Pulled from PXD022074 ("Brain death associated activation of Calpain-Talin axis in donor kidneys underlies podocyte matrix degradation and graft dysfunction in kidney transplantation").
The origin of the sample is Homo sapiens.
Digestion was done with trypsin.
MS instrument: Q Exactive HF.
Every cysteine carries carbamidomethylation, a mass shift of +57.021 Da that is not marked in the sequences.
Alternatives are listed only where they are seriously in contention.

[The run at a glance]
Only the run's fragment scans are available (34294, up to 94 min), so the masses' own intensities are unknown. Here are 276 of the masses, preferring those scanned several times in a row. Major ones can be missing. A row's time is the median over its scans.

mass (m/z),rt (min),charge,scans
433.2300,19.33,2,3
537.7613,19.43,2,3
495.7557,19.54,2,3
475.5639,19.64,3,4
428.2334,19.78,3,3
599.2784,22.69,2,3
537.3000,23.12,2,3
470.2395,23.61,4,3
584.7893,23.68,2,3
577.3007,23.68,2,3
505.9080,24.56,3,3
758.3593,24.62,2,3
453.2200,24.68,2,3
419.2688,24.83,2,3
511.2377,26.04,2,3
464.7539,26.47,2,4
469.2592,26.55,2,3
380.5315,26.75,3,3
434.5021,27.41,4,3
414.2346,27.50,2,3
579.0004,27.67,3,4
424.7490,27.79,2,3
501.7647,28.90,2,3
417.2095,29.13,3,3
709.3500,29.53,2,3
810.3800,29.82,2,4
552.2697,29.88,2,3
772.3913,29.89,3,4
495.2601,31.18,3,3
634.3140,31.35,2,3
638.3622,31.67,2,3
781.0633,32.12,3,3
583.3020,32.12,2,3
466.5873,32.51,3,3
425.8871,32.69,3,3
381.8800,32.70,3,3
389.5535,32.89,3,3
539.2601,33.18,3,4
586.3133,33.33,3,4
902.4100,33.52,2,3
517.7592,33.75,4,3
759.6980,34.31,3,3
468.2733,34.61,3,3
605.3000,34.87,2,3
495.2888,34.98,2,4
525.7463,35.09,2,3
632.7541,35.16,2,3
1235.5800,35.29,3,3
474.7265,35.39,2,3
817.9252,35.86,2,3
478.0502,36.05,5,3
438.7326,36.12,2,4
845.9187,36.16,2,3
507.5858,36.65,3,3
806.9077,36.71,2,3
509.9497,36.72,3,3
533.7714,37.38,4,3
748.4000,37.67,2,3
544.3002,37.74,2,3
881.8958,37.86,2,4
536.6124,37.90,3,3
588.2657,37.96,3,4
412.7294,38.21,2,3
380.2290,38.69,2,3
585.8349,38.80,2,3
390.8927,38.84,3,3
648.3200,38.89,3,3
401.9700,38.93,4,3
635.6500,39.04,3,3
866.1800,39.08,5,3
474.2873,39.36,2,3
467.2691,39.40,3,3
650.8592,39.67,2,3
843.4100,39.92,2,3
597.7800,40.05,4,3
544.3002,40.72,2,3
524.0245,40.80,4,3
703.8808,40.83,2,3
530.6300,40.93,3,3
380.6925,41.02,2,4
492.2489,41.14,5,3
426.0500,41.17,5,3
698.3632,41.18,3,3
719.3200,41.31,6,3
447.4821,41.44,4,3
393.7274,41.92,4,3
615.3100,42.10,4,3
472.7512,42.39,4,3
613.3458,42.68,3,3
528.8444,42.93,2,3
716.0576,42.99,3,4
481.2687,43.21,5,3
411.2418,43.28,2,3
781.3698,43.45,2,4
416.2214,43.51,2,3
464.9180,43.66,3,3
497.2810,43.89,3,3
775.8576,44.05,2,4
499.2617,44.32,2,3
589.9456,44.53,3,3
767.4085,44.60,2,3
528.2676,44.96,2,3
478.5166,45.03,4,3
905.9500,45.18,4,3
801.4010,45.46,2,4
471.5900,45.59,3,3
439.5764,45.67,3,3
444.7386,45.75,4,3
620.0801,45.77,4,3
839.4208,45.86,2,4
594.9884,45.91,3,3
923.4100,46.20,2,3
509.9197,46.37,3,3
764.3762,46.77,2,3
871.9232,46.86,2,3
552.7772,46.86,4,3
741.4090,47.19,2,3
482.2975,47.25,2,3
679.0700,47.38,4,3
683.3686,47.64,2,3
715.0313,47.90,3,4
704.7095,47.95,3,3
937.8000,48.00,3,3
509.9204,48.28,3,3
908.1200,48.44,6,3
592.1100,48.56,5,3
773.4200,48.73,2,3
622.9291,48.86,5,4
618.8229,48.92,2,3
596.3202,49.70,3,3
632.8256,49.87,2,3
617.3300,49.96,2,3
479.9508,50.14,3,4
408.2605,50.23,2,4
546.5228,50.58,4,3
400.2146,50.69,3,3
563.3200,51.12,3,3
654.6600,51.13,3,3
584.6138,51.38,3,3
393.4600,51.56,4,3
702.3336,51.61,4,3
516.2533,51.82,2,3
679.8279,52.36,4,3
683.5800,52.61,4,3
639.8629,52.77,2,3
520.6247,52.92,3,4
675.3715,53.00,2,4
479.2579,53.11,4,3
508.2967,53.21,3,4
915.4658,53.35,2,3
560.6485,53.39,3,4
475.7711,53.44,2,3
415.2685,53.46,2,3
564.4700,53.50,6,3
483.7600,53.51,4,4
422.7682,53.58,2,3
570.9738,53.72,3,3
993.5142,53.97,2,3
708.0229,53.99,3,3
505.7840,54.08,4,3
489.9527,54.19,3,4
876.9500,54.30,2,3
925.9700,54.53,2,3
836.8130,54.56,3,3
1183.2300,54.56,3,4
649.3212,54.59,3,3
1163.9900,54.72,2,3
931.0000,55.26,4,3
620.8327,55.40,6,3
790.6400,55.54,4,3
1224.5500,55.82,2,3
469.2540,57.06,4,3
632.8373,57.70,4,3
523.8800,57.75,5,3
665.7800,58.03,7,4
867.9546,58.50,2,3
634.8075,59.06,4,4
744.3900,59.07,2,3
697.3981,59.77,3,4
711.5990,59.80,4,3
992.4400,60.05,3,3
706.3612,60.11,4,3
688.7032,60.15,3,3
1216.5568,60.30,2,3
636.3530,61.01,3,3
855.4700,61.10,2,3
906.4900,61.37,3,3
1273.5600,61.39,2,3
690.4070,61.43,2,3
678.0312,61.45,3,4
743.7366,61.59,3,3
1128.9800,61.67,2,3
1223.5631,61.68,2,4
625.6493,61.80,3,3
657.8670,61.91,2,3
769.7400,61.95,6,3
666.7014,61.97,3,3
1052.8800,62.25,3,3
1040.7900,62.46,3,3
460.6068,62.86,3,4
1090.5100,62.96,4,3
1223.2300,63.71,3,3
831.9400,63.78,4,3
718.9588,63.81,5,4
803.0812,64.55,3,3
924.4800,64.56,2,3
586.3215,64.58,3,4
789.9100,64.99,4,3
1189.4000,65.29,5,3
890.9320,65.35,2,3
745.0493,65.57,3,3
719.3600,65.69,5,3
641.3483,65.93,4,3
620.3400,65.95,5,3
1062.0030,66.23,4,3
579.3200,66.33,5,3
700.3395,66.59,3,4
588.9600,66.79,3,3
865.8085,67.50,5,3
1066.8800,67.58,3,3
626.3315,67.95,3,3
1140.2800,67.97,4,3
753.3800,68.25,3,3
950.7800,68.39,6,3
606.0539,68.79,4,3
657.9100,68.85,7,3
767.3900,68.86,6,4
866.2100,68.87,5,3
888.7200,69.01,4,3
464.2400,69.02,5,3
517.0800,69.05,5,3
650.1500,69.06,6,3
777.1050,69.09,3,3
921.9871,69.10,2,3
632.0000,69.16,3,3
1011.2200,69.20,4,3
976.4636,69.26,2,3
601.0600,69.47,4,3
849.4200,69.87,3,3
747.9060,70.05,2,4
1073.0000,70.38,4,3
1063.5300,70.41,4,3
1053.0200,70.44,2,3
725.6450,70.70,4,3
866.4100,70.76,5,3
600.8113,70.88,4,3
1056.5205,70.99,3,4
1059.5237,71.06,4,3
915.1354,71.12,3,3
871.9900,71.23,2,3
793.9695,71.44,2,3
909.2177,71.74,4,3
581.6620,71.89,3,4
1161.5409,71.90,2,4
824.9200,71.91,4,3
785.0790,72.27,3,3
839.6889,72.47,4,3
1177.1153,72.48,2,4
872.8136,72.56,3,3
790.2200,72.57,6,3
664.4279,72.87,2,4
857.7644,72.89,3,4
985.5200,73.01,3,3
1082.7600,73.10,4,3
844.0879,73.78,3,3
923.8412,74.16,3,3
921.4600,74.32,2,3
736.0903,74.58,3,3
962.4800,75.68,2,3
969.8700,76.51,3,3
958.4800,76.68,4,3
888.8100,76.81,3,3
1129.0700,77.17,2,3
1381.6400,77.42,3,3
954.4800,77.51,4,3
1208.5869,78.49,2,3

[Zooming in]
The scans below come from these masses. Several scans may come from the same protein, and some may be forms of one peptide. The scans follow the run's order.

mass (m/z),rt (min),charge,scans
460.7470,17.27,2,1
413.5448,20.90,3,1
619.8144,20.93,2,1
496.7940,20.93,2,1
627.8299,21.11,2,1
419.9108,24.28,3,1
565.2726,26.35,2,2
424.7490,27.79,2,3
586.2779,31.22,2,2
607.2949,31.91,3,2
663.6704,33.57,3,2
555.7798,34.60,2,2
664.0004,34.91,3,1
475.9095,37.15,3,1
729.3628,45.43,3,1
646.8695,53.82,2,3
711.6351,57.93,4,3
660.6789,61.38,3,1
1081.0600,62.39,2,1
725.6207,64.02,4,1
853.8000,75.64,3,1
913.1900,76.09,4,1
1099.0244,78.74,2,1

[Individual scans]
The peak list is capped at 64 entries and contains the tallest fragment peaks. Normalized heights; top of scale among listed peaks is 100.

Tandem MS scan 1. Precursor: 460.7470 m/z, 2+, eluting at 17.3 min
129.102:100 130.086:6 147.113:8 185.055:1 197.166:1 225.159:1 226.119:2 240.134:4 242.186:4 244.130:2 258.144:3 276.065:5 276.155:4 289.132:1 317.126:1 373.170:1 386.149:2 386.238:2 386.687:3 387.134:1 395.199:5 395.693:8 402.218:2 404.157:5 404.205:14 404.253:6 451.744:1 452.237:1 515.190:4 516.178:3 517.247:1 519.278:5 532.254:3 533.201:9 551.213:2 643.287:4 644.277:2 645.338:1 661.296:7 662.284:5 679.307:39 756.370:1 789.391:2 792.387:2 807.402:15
Assignment: IKCDKEK
Match probability: 99%
Alternatives: none close
Protein: Endoplasmin (HSP90B1, P14625)
Assigned peaks: {"129.10": "y1-H2O+", "130.09": "y1-NH3+", "147.11": "y1+", "225.16": "b2-NH3+", "242.19": "b2+", "244.13": "internal DK", "258.14": "y2-H2O+", "276.07": "internal CD", "276.16": "y2+", "289.13": "internal KC", "373.17": "internal DKE", "386.24": "y3-H2O+", "395.20": "y6-H2O++", "395.69": "y6-NH3++", "402.22": "b3+", "404.16": "internal KCD", "404.21": "y6++", "404.25": "y3+", "451.74": "precursor-H2O++", "452.24": "precursor-NH3++", "517.25": "b4+", "519.28": "y4+", "532.25": "internal KCDK", "533.20": "internal CDKE", "645.34": "b5+", "661.30": "y5-H2O+", "662.28": "y5-NH3+", "679.31": "y5+", "756.37": "b6-H2O+", "789.39": "y6-H2O+", "807.40": "y6+"}

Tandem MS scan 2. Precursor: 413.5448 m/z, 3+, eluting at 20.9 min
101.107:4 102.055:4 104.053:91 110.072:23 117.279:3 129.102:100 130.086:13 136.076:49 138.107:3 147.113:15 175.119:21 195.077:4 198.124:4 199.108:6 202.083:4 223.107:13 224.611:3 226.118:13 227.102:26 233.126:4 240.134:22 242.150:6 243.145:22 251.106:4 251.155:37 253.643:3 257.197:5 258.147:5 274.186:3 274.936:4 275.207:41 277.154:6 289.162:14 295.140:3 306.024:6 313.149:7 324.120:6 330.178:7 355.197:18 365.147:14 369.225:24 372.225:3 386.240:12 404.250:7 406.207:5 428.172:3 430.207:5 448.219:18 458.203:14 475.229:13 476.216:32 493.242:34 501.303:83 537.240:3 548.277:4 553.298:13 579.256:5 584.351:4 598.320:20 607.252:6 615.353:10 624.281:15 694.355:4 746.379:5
Assignment: KNSYMNPEKK
Match probability: 99%
Alternatives: none close
Protein: Neprilysin (MME, P08473)
Assigned peaks: {"101.11": "a1+", "102.06": "imm. E", "104.05": "imm. M", "129.10": "y1-H2O+", "130.09": "y1-NH3+", "136.08": "imm. Y", "138.11": "y2++", "147.11": "y1+", "199.11": "internal PE-CO", "202.08": "internal NS", "226.12": "b2-NH3+", "227.10": "internal PE", "240.13": "internal EK-H2O", "242.15": "y4-H2O++", "243.15": "b2+", "251.16": "y4++", "257.20": "y2-H2O+", "258.15": "internal EK", "275.21": "y2+", "313.15": "b3-NH3+", "330.18": "b3+", "355.20": "internal PEK", "365.15": "internal NSY", "386.24": "y3-H2O+", "404.25": "y3+", "475.23": "b4-H2O+", "476.22": "b4-NH3+", "493.24": "b4+", "501.30": "y4+", "598.32": "y5-NH3+", "607.25": "b5-NH3+", "615.35": "y5+", "624.28": "b5+", "746.38": "y6+"}

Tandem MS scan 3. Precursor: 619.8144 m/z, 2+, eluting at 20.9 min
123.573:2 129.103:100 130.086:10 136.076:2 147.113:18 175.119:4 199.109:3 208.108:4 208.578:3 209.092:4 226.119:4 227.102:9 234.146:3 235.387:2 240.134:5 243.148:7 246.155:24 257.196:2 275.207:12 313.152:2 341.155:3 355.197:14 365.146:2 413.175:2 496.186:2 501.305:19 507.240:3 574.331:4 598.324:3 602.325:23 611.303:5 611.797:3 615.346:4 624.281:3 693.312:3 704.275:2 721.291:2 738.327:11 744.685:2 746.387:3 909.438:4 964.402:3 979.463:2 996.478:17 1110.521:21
The same neutral mass as scan 2, in a different charge state and at about the same time. Recurring here: scan 2's b2+, b5+, y1+, y2+, y4+, y5+ and y6+.
Assignment: KNSYMNPEKK
Match probability: 99%
Alternatives: none close
Protein: Neprilysin (MME, P08473)
Assigned peaks: {"129.10": "y1-H2O+", "130.09": "y1-NH3+", "136.08": "imm. Y", "147.11": "y1+", "226.12": "b2-NH3+", "243.15": "b2+", "257.20": "y2-H2O+", "275.21": "y2+", "313.15": "b3-NH3+", "355.20": "internal PEK", "365.15": "internal NSY", "496.19": "internal NSYM", "501.31": "y4+", "598.32": "y5-NH3+", "611.30": "precursor-NH3++", "615.35": "y5+", "624.28": "b5+", "721.29": "b6-NH3+", "738.33": "b6+", "746.39": "y6+", "909.44": "y7+", "979.46": "y8-NH3+", "996.48": "y8+", "1110.52": "y9+"}

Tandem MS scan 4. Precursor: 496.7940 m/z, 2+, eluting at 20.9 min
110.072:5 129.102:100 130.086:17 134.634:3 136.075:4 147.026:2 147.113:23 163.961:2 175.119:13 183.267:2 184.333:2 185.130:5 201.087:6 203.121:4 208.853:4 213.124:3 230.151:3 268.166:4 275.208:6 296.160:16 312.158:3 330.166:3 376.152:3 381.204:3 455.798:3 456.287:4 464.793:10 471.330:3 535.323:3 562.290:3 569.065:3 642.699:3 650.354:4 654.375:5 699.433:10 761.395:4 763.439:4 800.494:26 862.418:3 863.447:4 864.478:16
Assignment: KTLDM[Oxidation]IKK
Match probability: 99%
Alternatives: none close
Protein: Endoplasmin (HSP90B1, P14625) (or a close relative)
Assigned peaks: {"129.10": "y1-H2O+", "130.09": "y1-NH3+", "147.11": "y1+", "213.12": "b2-NH3+", "230.15": "b2+", "268.17": "y4++", "275.21": "y2+", "312.16": "internal TLD-H2O", "330.17": "internal TLD", "376.15": "internal LDM[Oxidation]", "464.79": "precursor-CH4SO++", "471.33": "y4-CH4SO+", "535.32": "y4+", "650.35": "y5+", "763.44": "y6+", "864.48": "y7+"}

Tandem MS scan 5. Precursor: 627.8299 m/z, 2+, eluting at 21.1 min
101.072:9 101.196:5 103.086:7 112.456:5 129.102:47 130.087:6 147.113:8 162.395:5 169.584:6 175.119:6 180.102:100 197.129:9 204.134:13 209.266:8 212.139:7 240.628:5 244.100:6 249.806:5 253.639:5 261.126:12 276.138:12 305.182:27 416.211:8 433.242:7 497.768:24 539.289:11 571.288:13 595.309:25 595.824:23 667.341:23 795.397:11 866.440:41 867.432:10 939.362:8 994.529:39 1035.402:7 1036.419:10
Assignment: IM[Oxidation]KAQAYQTGK
Match probability: 99%
Alternatives: none close
Protein: Endoplasmin (HSP90B1, P14625) (or a close relative)
Assigned peaks: {"101.07": "imm. Q", "129.10": "y1-H2O+", "130.09": "y1-NH3+", "147.11": "y1+", "197.13": "b2-CH4SO+", "204.13": "y2+", "261.13": "b2+", "276.14": "internal M[Oxidation]K", "305.18": "y3+", "416.21": "y4-NH3+", "433.24": "y4+", "497.77": "y9++", "539.29": "y10-CH4SO++", "571.29": "y10++", "667.34": "y6+", "795.40": "y7+", "866.44": "y8+", "994.53": "y9+"}

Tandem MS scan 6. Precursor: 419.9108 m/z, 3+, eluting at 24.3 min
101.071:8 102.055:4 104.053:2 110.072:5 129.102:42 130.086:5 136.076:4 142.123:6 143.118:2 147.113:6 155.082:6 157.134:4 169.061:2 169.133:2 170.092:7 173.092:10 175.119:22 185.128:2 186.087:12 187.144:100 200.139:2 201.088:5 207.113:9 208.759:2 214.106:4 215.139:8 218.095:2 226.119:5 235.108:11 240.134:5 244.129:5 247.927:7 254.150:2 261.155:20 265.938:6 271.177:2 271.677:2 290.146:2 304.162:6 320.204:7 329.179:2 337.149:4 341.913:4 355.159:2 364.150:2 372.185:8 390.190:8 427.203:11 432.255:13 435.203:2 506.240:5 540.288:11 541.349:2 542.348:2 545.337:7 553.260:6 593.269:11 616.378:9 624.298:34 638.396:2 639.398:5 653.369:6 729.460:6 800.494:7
Assignment: AEEKALAIKER
Match probability: 99%
Alternatives: none close
Protein: Neprilysin (MME, P08473)
Assigned peaks: {"102.06": "imm. E", "173.09": "a2+", "175.12": "y1+", "201.09": "b2+", "304.16": "y2+", "432.26": "y3+", "545.34": "y4+", "616.38": "y5+", "729.46": "y6+", "800.49": "y7+"}

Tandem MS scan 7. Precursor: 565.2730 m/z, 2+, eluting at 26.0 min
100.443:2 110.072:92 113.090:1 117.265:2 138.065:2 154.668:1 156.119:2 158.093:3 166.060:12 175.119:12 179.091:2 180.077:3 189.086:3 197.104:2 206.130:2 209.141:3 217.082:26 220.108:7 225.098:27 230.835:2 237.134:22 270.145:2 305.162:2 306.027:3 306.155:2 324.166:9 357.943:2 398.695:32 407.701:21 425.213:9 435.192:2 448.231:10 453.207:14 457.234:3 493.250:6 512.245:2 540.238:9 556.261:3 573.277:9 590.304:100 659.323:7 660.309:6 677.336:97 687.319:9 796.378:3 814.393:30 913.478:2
Assignment: TDVHSPGNFR
Match probability: 99%
Alternatives: none close
Protein: Neprilysin (MME, P08473)
Assigned peaks: {"110.07": "imm. H", "158.09": "y1-NH3+", "175.12": "y1+", "189.09": "a2+", "197.10": "internal HS-CO", "209.14": "internal VH-CO", "217.08": "b2+", "225.10": "internal HS", "237.13": "internal VH", "305.16": "y2-NH3+", "306.16": "internal VHS-H2O", "324.17": "internal VHS", "398.70": "y7-H2O++", "407.70": "y7++", "425.21": "a4+", "435.19": "b4-H2O+", "448.23": "y8-H2O++", "453.21": "b4+", "457.23": "y8++", "493.25": "y4+", "512.25": "a5+", "540.24": "b5+", "556.26": "precursor-H2O++", "573.28": "y5-NH3+", "590.30": "y5+", "659.32": "y6-H2O+", "660.31": "y6-NH3+", "677.34": "y6+", "796.38": "y7-H2O+", "814.39": "y7+"}

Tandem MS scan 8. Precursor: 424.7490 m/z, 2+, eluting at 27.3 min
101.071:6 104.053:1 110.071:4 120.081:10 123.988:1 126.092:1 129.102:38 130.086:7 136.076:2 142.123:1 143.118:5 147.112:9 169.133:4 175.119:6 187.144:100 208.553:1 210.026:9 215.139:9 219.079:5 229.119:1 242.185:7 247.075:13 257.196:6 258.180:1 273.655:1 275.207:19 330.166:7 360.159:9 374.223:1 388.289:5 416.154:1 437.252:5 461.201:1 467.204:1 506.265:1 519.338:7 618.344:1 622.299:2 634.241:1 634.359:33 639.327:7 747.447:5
Assignment: TLDMIKK
Match probability: 99%
Alternatives: none close
Protein: Endoplasmin (HSP90B1, P14625) (or a close relative)
Assigned peaks: {"104.05": "imm. M", "129.10": "y1-H2O+", "130.09": "y1-NH3+", "147.11": "y1+", "187.14": "a2+", "215.14": "b2+", "219.08": "internal DM-CO", "229.12": "internal LD", "242.19": "internal IK", "247.08": "internal DM", "257.20": "y2-H2O+", "258.18": "y2-NH3+", "275.21": "y2+", "330.17": "b3+", "360.16": "internal LDM", "374.22": "y6++", "388.29": "y3+", "461.20": "b4+", "519.34": "y4+", "634.36": "y5+", "747.45": "y6+"}

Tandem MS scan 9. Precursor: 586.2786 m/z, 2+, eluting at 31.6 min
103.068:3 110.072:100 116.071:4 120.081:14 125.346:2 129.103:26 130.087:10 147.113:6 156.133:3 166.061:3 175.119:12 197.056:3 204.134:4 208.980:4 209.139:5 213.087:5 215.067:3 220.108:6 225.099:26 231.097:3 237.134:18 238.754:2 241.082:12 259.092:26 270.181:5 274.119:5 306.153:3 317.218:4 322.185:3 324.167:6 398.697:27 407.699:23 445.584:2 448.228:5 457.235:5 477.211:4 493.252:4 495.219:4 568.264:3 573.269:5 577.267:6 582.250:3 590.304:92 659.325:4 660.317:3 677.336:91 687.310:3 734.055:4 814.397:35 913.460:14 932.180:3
Against scan 7, the neutral mass is about 42.01 Da heavier. The peaks in common include that scan's y1+, y4+, y5+, y6+, y7+, y7++ and y8++. Shifted by that mass: scan 7's b2+ to 259.09, b4+ to 495.22, b5+ to 582.25.
Assignment: [Acetyl]-TDVHSPGNFR
Match probability: 85%
Alternatives: none close
Protein: Neprilysin (MME, P08473)
Assigned peaks: {"110.07": "imm. H", "116.07": "a1+", "120.08": "imm. F", "175.12": "y1+", "209.14": "internal VH-CO", "225.10": "internal HS", "231.10": "a2+", "237.13": "internal VH", "241.08": "b2-H2O+", "259.09": "b2+", "306.15": "internal VHS-H2O", "322.19": "y2+", "324.17": "internal VHS", "398.70": "y7-H2O++", "407.70": "y7++", "448.23": "y8-H2O++", "457.24": "y8++", "477.21": "b4-H2O+", "493.25": "y4+", "495.22": "b4+", "577.27": "precursor-H2O++", "582.25": "b5+", "590.30": "y5+", "659.33": "y6-H2O+", "677.34": "y6+", "814.40": "y7+", "913.46": "y8+"}

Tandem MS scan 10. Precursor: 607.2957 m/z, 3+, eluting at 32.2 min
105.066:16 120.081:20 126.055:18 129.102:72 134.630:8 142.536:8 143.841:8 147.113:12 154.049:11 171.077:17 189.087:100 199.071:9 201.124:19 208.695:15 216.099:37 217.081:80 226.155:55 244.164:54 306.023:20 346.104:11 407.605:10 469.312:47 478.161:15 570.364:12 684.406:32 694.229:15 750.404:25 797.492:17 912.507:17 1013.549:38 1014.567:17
Assignment: SESQM[Oxidation]DITDINTPKPK
Match probability: 99%
Alternatives: none close
Protein: Neprilysin (MME, P08473)
Assigned peaks: {"129.10": "y1-H2O+", "147.11": "y1+", "189.09": "a2+", "199.07": "b2-H2O+", "216.10": "internal SQ", "217.08": "b2+", "226.16": "y2-H2O+", "244.16": "y2+", "469.31": "y4+", "478.16": "internal SQM[Oxidation]D", "570.36": "y5+", "684.41": "y6+", "694.23": "b6+", "797.49": "y7+", "912.51": "y8+", "1013.55": "y9+"}

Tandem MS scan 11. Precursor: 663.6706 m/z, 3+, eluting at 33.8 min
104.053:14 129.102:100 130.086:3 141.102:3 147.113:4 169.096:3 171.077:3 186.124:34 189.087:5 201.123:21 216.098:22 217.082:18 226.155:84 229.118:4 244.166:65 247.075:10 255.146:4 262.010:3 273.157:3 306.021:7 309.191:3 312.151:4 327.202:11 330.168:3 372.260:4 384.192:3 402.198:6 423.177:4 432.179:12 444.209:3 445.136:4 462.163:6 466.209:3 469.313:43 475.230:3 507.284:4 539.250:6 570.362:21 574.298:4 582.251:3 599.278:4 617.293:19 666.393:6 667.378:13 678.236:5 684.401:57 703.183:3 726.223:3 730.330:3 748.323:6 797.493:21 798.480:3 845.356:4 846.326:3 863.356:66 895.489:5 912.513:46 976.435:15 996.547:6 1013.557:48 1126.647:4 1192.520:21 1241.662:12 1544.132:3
Against scan 10, the neutral mass is about 169.12 Da heavier. Recurring here: scan 10's y1+, y2+, y4+, y5+, y6+, y7+, y8+ and y9+. Shifted by that mass: scan 10's b6+ to 863.36 (b8+ here).
Assignment: GKSESQMDITDINTPKPK
Match probability: 99%
Alternatives: none close
Protein: Neprilysin (MME, P08473)
Assigned peaks: {"104.05": "imm. M", "129.10": "y1-H2O+", "130.09": "y1-NH3+", "147.11": "y1+", "169.10": "b2-NH3+", "186.12": "b2+", "189.09": "internal SE-CO", "201.12": "internal DI-CO", "216.10": "internal SQ", "217.08": "internal SE", "226.16": "y2-H2O+", "229.12": "internal DI", "244.17": "y2+", "247.08": "internal MD", "255.15": "b3-H2O+", "273.16": "b3+", "309.19": "internal TPK-H2O", "327.20": "internal TPK", "330.17": "internal DIT", "372.26": "y3+", "384.19": "b4-H2O+", "402.20": "b4+", "423.18": "b8-H2O++", "432.18": "b8++", "444.21": "internal TDIN", "462.16": "internal SQMD", "469.31": "y4+", "507.28": "y9++", "539.25": "b10++", "570.36": "y5+", "599.28": "b6-H2O+", "617.29": "b6+", "666.39": "y6-H2O+", "667.38": "y6-NH3+", "684.40": "y6+", "730.33": "b7-H2O+", "748.32": "b7+", "797.49": "y7+", "845.36": "b8-H2O+", "846.33": "b8-NH3+", "863.36": "b8+", "895.49": "y8-NH3+", "912.51": "y8+", "976.44": "b9+", "996.55": "y9-NH3+", "1013.56": "y9+", "1126.65": "y10+", "1192.52": "b11+", "1241.66": "y11+"}

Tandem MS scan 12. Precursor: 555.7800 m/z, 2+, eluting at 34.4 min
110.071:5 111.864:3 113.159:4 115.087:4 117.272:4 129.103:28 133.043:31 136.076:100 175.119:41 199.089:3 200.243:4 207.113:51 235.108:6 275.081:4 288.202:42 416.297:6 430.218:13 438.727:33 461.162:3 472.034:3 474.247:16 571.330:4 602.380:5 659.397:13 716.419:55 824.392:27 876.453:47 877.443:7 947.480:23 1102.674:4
Assignment: YACGGWLKR
Match probability: 99%
Alternatives: none close
Protein: Neprilysin (MME, P08473)
Assigned peaks: {"133.04": "imm. C(cam)", "136.08": "imm. Y", "175.12": "y1+", "207.11": "a2+", "235.11": "b2+", "275.08": "internal CGG", "416.30": "y3+", "430.22": "y7-NH3++", "438.73": "y7++", "461.16": "internal CGGW", "474.25": "y8++", "602.38": "y4+", "659.40": "y5+", "716.42": "y6+", "876.45": "y7+", "947.48": "y8+"}

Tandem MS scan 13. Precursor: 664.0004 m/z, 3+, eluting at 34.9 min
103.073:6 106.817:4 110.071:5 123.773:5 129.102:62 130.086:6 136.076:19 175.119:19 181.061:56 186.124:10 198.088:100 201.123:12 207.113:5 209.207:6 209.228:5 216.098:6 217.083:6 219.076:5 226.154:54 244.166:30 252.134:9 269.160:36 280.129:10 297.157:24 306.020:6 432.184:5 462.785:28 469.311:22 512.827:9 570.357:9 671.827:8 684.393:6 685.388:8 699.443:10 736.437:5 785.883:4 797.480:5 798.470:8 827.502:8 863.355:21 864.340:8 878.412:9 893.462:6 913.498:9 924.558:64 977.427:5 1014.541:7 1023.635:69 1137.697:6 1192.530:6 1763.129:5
Compared with scan 11, the neutral mass is about 0.99 Da heavier. Recurring here: that scan's b2+, b8+, b8++, b11+, y2+, y4+ and y5+. Shifted by that mass: scan 11's y6+ to 685.39, y7+ to 798.47, y8+ to 913.50, y9+ to 1014.54.
Assignment: GKSESQMDITDIN[Deamidated]TPKPK
Match probability: 98%
Alternatives: none close
Protein: Neprilysin (MME, P08473)
Assigned peaks: {"129.10": "y1-H2O+", "130.09": "y1-NH3+", "186.12": "b2+", "226.15": "y2-H2O+", "244.17": "y2+", "432.18": "b8++", "469.31": "y4+", "570.36": "y5+", "685.39": "y6+", "785.88": "y14-H2O++", "798.47": "y7+", "863.36": "b8+", "913.50": "y8+", "1014.54": "y9+", "1192.53": "b11+"}

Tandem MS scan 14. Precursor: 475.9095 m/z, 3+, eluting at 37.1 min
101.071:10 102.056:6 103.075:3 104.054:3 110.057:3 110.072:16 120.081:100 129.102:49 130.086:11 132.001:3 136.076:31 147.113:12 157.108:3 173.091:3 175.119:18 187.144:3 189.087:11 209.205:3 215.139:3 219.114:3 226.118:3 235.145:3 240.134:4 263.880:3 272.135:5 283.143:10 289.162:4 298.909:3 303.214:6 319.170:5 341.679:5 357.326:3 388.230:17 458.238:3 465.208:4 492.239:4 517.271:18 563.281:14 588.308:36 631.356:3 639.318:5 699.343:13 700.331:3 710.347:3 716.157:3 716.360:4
Assignment: SEKFAFQAEVNR
Match probability: 99%
Alternatives: none close
Protein: Endoplasmin (HSP90B1, P14625)
Assigned peaks: {"101.07": "imm. Q", "102.06": "imm. E", "120.08": "imm. F", "157.11": "y1-H2O+", "173.09": "b3++", "175.12": "y1+", "189.09": "a2+", "219.11": "internal FA", "272.14": "y2-NH3+", "289.16": "y2+", "388.23": "y3+", "492.24": "b4+", "517.27": "y4+", "563.28": "b5+", "588.31": "y5+", "699.34": "y6-NH3+", "710.35": "b6+", "716.36": "y6+"}

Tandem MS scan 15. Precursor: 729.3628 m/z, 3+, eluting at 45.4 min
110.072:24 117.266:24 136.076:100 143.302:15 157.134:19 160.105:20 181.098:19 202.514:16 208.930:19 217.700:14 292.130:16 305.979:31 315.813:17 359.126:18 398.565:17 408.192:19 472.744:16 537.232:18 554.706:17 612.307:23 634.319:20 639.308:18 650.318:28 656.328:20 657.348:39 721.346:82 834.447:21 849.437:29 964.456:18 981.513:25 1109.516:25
Assignment: QEERLPIDENQLALEM[Oxidation]NK
Match probability: 90%
Alternatives: none close
Protein: Neprilysin (MME, P08473)
Assigned peaks: {"408.19": "y3+", "472.74": "y8-H2O++", "537.23": "y4+", "639.31": "b5-NH3+", "650.32": "y5+", "656.33": "b5+", "721.35": "y6+", "834.45": "y7+", "849.44": "b7-NH3+", "964.46": "b8-NH3+", "981.51": "b8+"}

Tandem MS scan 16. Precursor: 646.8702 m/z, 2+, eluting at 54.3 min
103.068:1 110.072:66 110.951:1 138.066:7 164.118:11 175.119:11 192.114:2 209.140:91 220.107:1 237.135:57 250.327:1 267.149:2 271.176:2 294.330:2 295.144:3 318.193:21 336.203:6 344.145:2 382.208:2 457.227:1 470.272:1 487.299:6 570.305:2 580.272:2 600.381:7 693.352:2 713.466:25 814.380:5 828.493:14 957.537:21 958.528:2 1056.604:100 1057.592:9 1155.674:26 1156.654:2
Assignment: HVVEDLIAQIR
Match probability: 99%
Alternatives: none close
Protein: Neprilysin (MME, P08473)
Assigned peaks: {"110.07": "imm. H", "175.12": "y1+", "209.14": "a2+", "237.14": "b2+", "271.18": "y2-NH3+", "318.19": "b3-H2O+", "336.20": "b3+", "344.15": "internal VED", "457.23": "internal VEDL", "470.27": "y4-NH3+", "487.30": "y4+", "580.27": "b5+", "600.38": "y5+", "693.35": "b6+", "713.47": "y6+", "828.49": "y7+", "957.54": "y8+", "1056.60": "y9+", "1155.67": "y10+"}

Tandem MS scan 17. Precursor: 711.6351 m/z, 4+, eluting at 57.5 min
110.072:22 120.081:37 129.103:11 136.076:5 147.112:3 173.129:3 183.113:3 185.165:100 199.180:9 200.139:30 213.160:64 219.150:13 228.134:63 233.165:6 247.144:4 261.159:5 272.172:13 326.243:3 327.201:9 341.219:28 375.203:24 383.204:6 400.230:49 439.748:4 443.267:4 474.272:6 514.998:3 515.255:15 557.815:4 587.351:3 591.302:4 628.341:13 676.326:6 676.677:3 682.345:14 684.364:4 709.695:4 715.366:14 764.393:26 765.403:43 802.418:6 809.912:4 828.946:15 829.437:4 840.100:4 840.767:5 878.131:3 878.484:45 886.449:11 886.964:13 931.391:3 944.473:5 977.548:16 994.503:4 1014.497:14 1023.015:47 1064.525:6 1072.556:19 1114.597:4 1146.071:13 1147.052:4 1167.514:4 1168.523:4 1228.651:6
Assignment: VLINLFVGTDDKNSVNHVIHIDQPR
Match probability: 99%
Alternatives: none close
Protein: Neprilysin (MME, P08473)
Assigned peaks: {"110.07": "imm. H", "120.08": "imm. F", "185.17": "a2+", "200.14": "internal IN-CO", "213.16": "b2+", "219.15": "internal FV-CO", "228.13": "internal IN", "233.17": "internal LF-CO", "247.14": "internal FV", "261.16": "internal LF", "272.17": "y2+", "326.24": "b3+", "341.22": "internal LIN", "375.20": "internal NLF", "383.20": "y6++", "400.23": "y3+", "439.75": "y7++", "474.27": "internal NLFV", "515.26": "y4+", "557.82": "y9++", "591.30": "y15+++", "628.34": "y5+", "682.35": "y18+++", "715.37": "y19+++", "764.39": "y20+++", "765.40": "y6+", "828.95": "y14++", "840.10": "y22+++", "878.48": "y7+", "886.45": "y15++", "977.55": "y8+", "994.50": "y17++", "1014.50": "y18-NH3++", "1023.02": "y18++", "1072.56": "y19++", "1114.60": "y9+", "1146.07": "y20++", "1228.65": "y10+"}

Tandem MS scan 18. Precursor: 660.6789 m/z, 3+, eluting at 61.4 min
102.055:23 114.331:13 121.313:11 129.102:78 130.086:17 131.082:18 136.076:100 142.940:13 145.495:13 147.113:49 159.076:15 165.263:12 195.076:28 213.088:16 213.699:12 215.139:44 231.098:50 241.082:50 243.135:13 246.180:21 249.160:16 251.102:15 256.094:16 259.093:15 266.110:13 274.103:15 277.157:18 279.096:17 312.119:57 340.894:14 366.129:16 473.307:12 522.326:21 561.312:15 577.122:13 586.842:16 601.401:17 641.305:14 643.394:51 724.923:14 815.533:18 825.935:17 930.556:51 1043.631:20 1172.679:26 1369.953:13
Assignment: EEASDYLELDTIKNLVK
Match probability: 99%
Alternatives: none close
Protein: Endoplasmin (HSP90B1, P14625)
Assigned peaks: {"102.06": "a1+", "129.10": "y1-H2O+", "130.09": "y1-NH3+", "131.08": "internal AS-CO", "136.08": "imm. Y", "147.11": "y1+", "159.08": "internal AS", "215.14": "internal TI", "231.10": "a2+", "241.08": "b2-H2O+", "243.14": "internal LE", "246.18": "y2+", "251.10": "internal DY-CO", "256.09": "internal ASD-H2O", "259.09": "b2+", "274.10": "internal ASD", "279.10": "internal DY", "312.12": "b3-H2O+", "366.13": "internal SDY", "473.31": "y4+", "522.33": "y9++", "586.84": "y10++", "601.40": "y5+", "643.39": "y11++", "724.92": "y12++", "815.53": "y7+", "825.94": "y14++", "930.56": "y8+", "1043.63": "y9+", "1172.68": "y10+"}

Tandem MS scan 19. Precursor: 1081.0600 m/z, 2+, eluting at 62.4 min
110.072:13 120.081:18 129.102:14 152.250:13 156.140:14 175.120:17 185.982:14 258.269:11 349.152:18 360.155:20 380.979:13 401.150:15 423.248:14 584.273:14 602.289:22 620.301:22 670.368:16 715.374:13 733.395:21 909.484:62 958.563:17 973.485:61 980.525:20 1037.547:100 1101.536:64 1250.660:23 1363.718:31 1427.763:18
Assignment: SNFSLAILNVGAPAAGM[Oxidation]NAAVR via the M+1 peak
Match probability: 75%
Alternatives: SNFSLAILN[Deamidated]VGAPAAGM[Oxidation]NAAVR [10%]
Protein: ATP-dependent 6-phosphofructokinase, liver type (PFKL, P17858)
Assigned peaks (first sequence): {"120.08": "imm. F", "175.12": "y1+", "349.15": "b3+", "602.29": "b6-H2O+", "620.30": "b6+", "670.37": "y7-CH4SO+", "715.37": "b7-H2O+", "733.40": "b7+", "973.49": "y10+", "980.53": "y11-CH4SO+", "1037.55": "y12-CH4SO+", "1101.54": "y12+", "1250.66": "y14-CH4SO+", "1427.76": "y15+"}

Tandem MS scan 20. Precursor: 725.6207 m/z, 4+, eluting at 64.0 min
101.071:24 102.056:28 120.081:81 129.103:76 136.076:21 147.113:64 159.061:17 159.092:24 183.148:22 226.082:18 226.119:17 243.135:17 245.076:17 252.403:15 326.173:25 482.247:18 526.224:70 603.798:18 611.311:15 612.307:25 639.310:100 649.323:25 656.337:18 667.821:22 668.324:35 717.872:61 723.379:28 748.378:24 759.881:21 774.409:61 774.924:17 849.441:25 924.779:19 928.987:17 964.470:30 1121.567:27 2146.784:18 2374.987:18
Assignment: QEERLPIDENQLALEMNKVMELEK
Match probability: 90%
Alternatives: none close
Protein: Neprilysin (MME, P08473)
Assigned peaks: {"101.07": "a1+", "102.06": "imm. E", "129.10": "y1-H2O+", "147.11": "y1+", "243.14": "internal LE", "245.08": "internal DE", "326.17": "internal PID", "482.25": "b8-H2O++", "526.22": "b4-NH3+", "603.80": "b10-H2O++", "639.31": "b5-NH3+", "649.32": "y5+", "656.34": "b5+", "667.82": "b11-H2O++", "668.32": "b11-H2O++ 13C", "717.87": "y12++", "759.88": "b13-H2O++", "774.41": "y13++", "849.44": "b7-NH3+", "964.47": "b8-NH3+", "1121.57": "y9+"}

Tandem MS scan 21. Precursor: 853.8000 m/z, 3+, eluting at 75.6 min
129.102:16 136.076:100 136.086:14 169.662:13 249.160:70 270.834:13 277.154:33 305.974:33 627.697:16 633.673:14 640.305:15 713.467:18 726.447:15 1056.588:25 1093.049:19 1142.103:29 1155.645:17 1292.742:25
Assignment: LYVEAAFAGESKHVVEDLIAQIR via the M+1 peak
Match probability: 60%
Alternatives: none close
Protein: Neprilysin (MME, P08473), if the peptide is right
Assigned peaks: {"136.08": "imm. Y", "249.16": "a2+", "277.15": "b2+", "713.47": "y6+", "1056.59": "y9+", "1292.74": "y11+"}

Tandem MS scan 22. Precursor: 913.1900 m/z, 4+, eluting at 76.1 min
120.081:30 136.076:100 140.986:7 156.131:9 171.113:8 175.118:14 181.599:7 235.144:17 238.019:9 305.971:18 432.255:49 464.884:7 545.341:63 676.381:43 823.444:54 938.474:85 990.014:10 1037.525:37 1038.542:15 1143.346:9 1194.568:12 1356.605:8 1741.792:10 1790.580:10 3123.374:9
Assignment: LGLPSRDYYECTGIYKEACTAYVDFMISVAR via the M+1 peak
Match probability: 90%
Alternatives: none close
Protein: Neprilysin (MME, P08473)
Assigned peaks: {"120.08": "imm. F", "136.08": "imm. Y", "171.11": "b2+", "175.12": "y1+", "432.26": "y4+", "545.34": "y5+", "676.38": "y6+", "823.44": "y7+", "938.47": "y8+", "1037.53": "y9+", "1194.57": "b10+"}

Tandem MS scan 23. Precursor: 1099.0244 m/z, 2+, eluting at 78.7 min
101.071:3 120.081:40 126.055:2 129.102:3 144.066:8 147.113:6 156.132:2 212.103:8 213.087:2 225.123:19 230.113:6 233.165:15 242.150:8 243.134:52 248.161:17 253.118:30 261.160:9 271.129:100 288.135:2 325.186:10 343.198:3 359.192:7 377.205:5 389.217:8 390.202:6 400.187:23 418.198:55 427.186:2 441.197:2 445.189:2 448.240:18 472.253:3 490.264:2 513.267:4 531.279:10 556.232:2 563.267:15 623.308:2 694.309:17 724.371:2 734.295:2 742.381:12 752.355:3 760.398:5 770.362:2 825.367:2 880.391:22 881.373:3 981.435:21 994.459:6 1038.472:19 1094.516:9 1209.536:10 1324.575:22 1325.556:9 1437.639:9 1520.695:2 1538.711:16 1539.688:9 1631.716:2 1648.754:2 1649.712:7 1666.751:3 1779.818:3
Assignment: [Acetyl]-EVFIQTLDDLTWMDAETK
Match probability: 85%
Alternatives: none close
Protein: Neprilysin (MME, P08473)
Assigned peaks: {"101.07": "imm. Q", "120.08": "imm. F", "129.10": "y1-H2O+", "144.07": "a1+", "147.11": "y1+", "212.10": "internal QT-H2O", "230.11": "internal QT", "233.17": "internal FI-CO", "242.15": "internal IQ", "243.13": "a2+", "248.16": "y2+", "253.12": "b2-H2O+", "261.16": "internal FI", "271.13": "b2+", "288.14": "internal TW", "325.19": "internal IQT-H2O", "343.20": "internal IQT", "359.19": "y3-H2O+", "377.21": "y3+", "389.22": "internal FIQ", "390.20": "a3+", "400.19": "b3-H2O+", "418.20": "b3+", "448.24": "y4+", "490.26": "internal FIQT", "513.27": "b4-H2O+", "531.28": "b4+", "563.27": "y5+", "694.31": "y6+", "742.38": "b6-H2O+", "760.40": "b6+", "825.37": "y14-NH3++", "880.39": "y7+", "981.44": "y8+", "1094.52": "y9+", "1209.54": "y10+", "1324.58": "y11+", "1437.64": "y12+", "1520.70": "y13-H2O+", "1538.71": "y13+", "1648.75": "y14-H2O+", "1649.71": "y14-NH3+", "1666.75": "y14+", "1779.82": "y15+"}

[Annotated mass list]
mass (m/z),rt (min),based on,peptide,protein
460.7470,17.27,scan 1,IKCDKEK,HSP90B1
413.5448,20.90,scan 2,KNSYMNPEKK,MME
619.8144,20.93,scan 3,KNSYMNPEKK,MME
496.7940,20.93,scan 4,KTLDM[Oxidation]IKK,HSP90B1 (or a close relative)
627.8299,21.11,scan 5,IM[Oxidation]KAQAYQTGK,HSP90B1 (or a close relative)
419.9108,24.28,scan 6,AEEKALAIKER,MME
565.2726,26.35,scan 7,TDVHSPGNFR,MME
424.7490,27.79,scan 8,TLDMIKK,HSP90B1 (or a close relative)
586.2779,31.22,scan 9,[Acetyl]-TDVHSPGNFR,MME
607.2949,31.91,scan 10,SESQM[Oxidation]DITDINTPKPK,MME
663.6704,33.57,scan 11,GKSESQMDITDINTPKPK,MME
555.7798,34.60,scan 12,YACGGWLKR,MME
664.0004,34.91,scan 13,GKSESQMDITDIN[Deamidated]TPKPK,MME
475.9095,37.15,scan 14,SEKFAFQAEVNR,HSP90B1
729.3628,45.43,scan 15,QEERLPIDENQLALEM[Oxidation]NK,MME
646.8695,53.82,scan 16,HVVEDLIAQIR,MME
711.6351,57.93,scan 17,VLINLFVGTDDKNSVNHVIHIDQPR,MME
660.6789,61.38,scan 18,EEASDYLELDTIKNLVK,HSP90B1
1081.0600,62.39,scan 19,SNFSLAILNVGAPAAGM[Oxidation]NAAVR via the M+1 peak (uncertain),PFKL
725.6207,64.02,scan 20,QEERLPIDENQLALEMNKVMELEK,MME
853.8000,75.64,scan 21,LYVEAAFAGESKHVVEDLIAQIR via the M+1 peak (uncertain),"MME, if the peptide is right"
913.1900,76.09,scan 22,LGLPSRDYYECTGIYKEACTAYVDFMISVAR via the M+1 peak,MME
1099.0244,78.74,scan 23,[Acetyl]-EVFIQTLDDLTWMDAETK,MME

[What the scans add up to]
- Scans 1, 4, 5, 8, 14 and 18: 6 peptides of Endoplasmin (HSP90B1, P14625). These scans cover residues 73-84, 136-142, 253-269, 467-474 and 661-671 of its 803 residues. 3 of the peptides could also come from a close relative.
- Scans 2, 3, 6, 7, 9, 10, 11, 12, 13, 15, 16, 17, 20, 22 and 23: 12 peptides of Neprilysin (MME, P08473). These scans cover residues 2-19, 86-94, 199-254, 258-281, 438-466, 469-479, 709-718 and 737-746 of its 750 residues. Scan 21 may belong here too.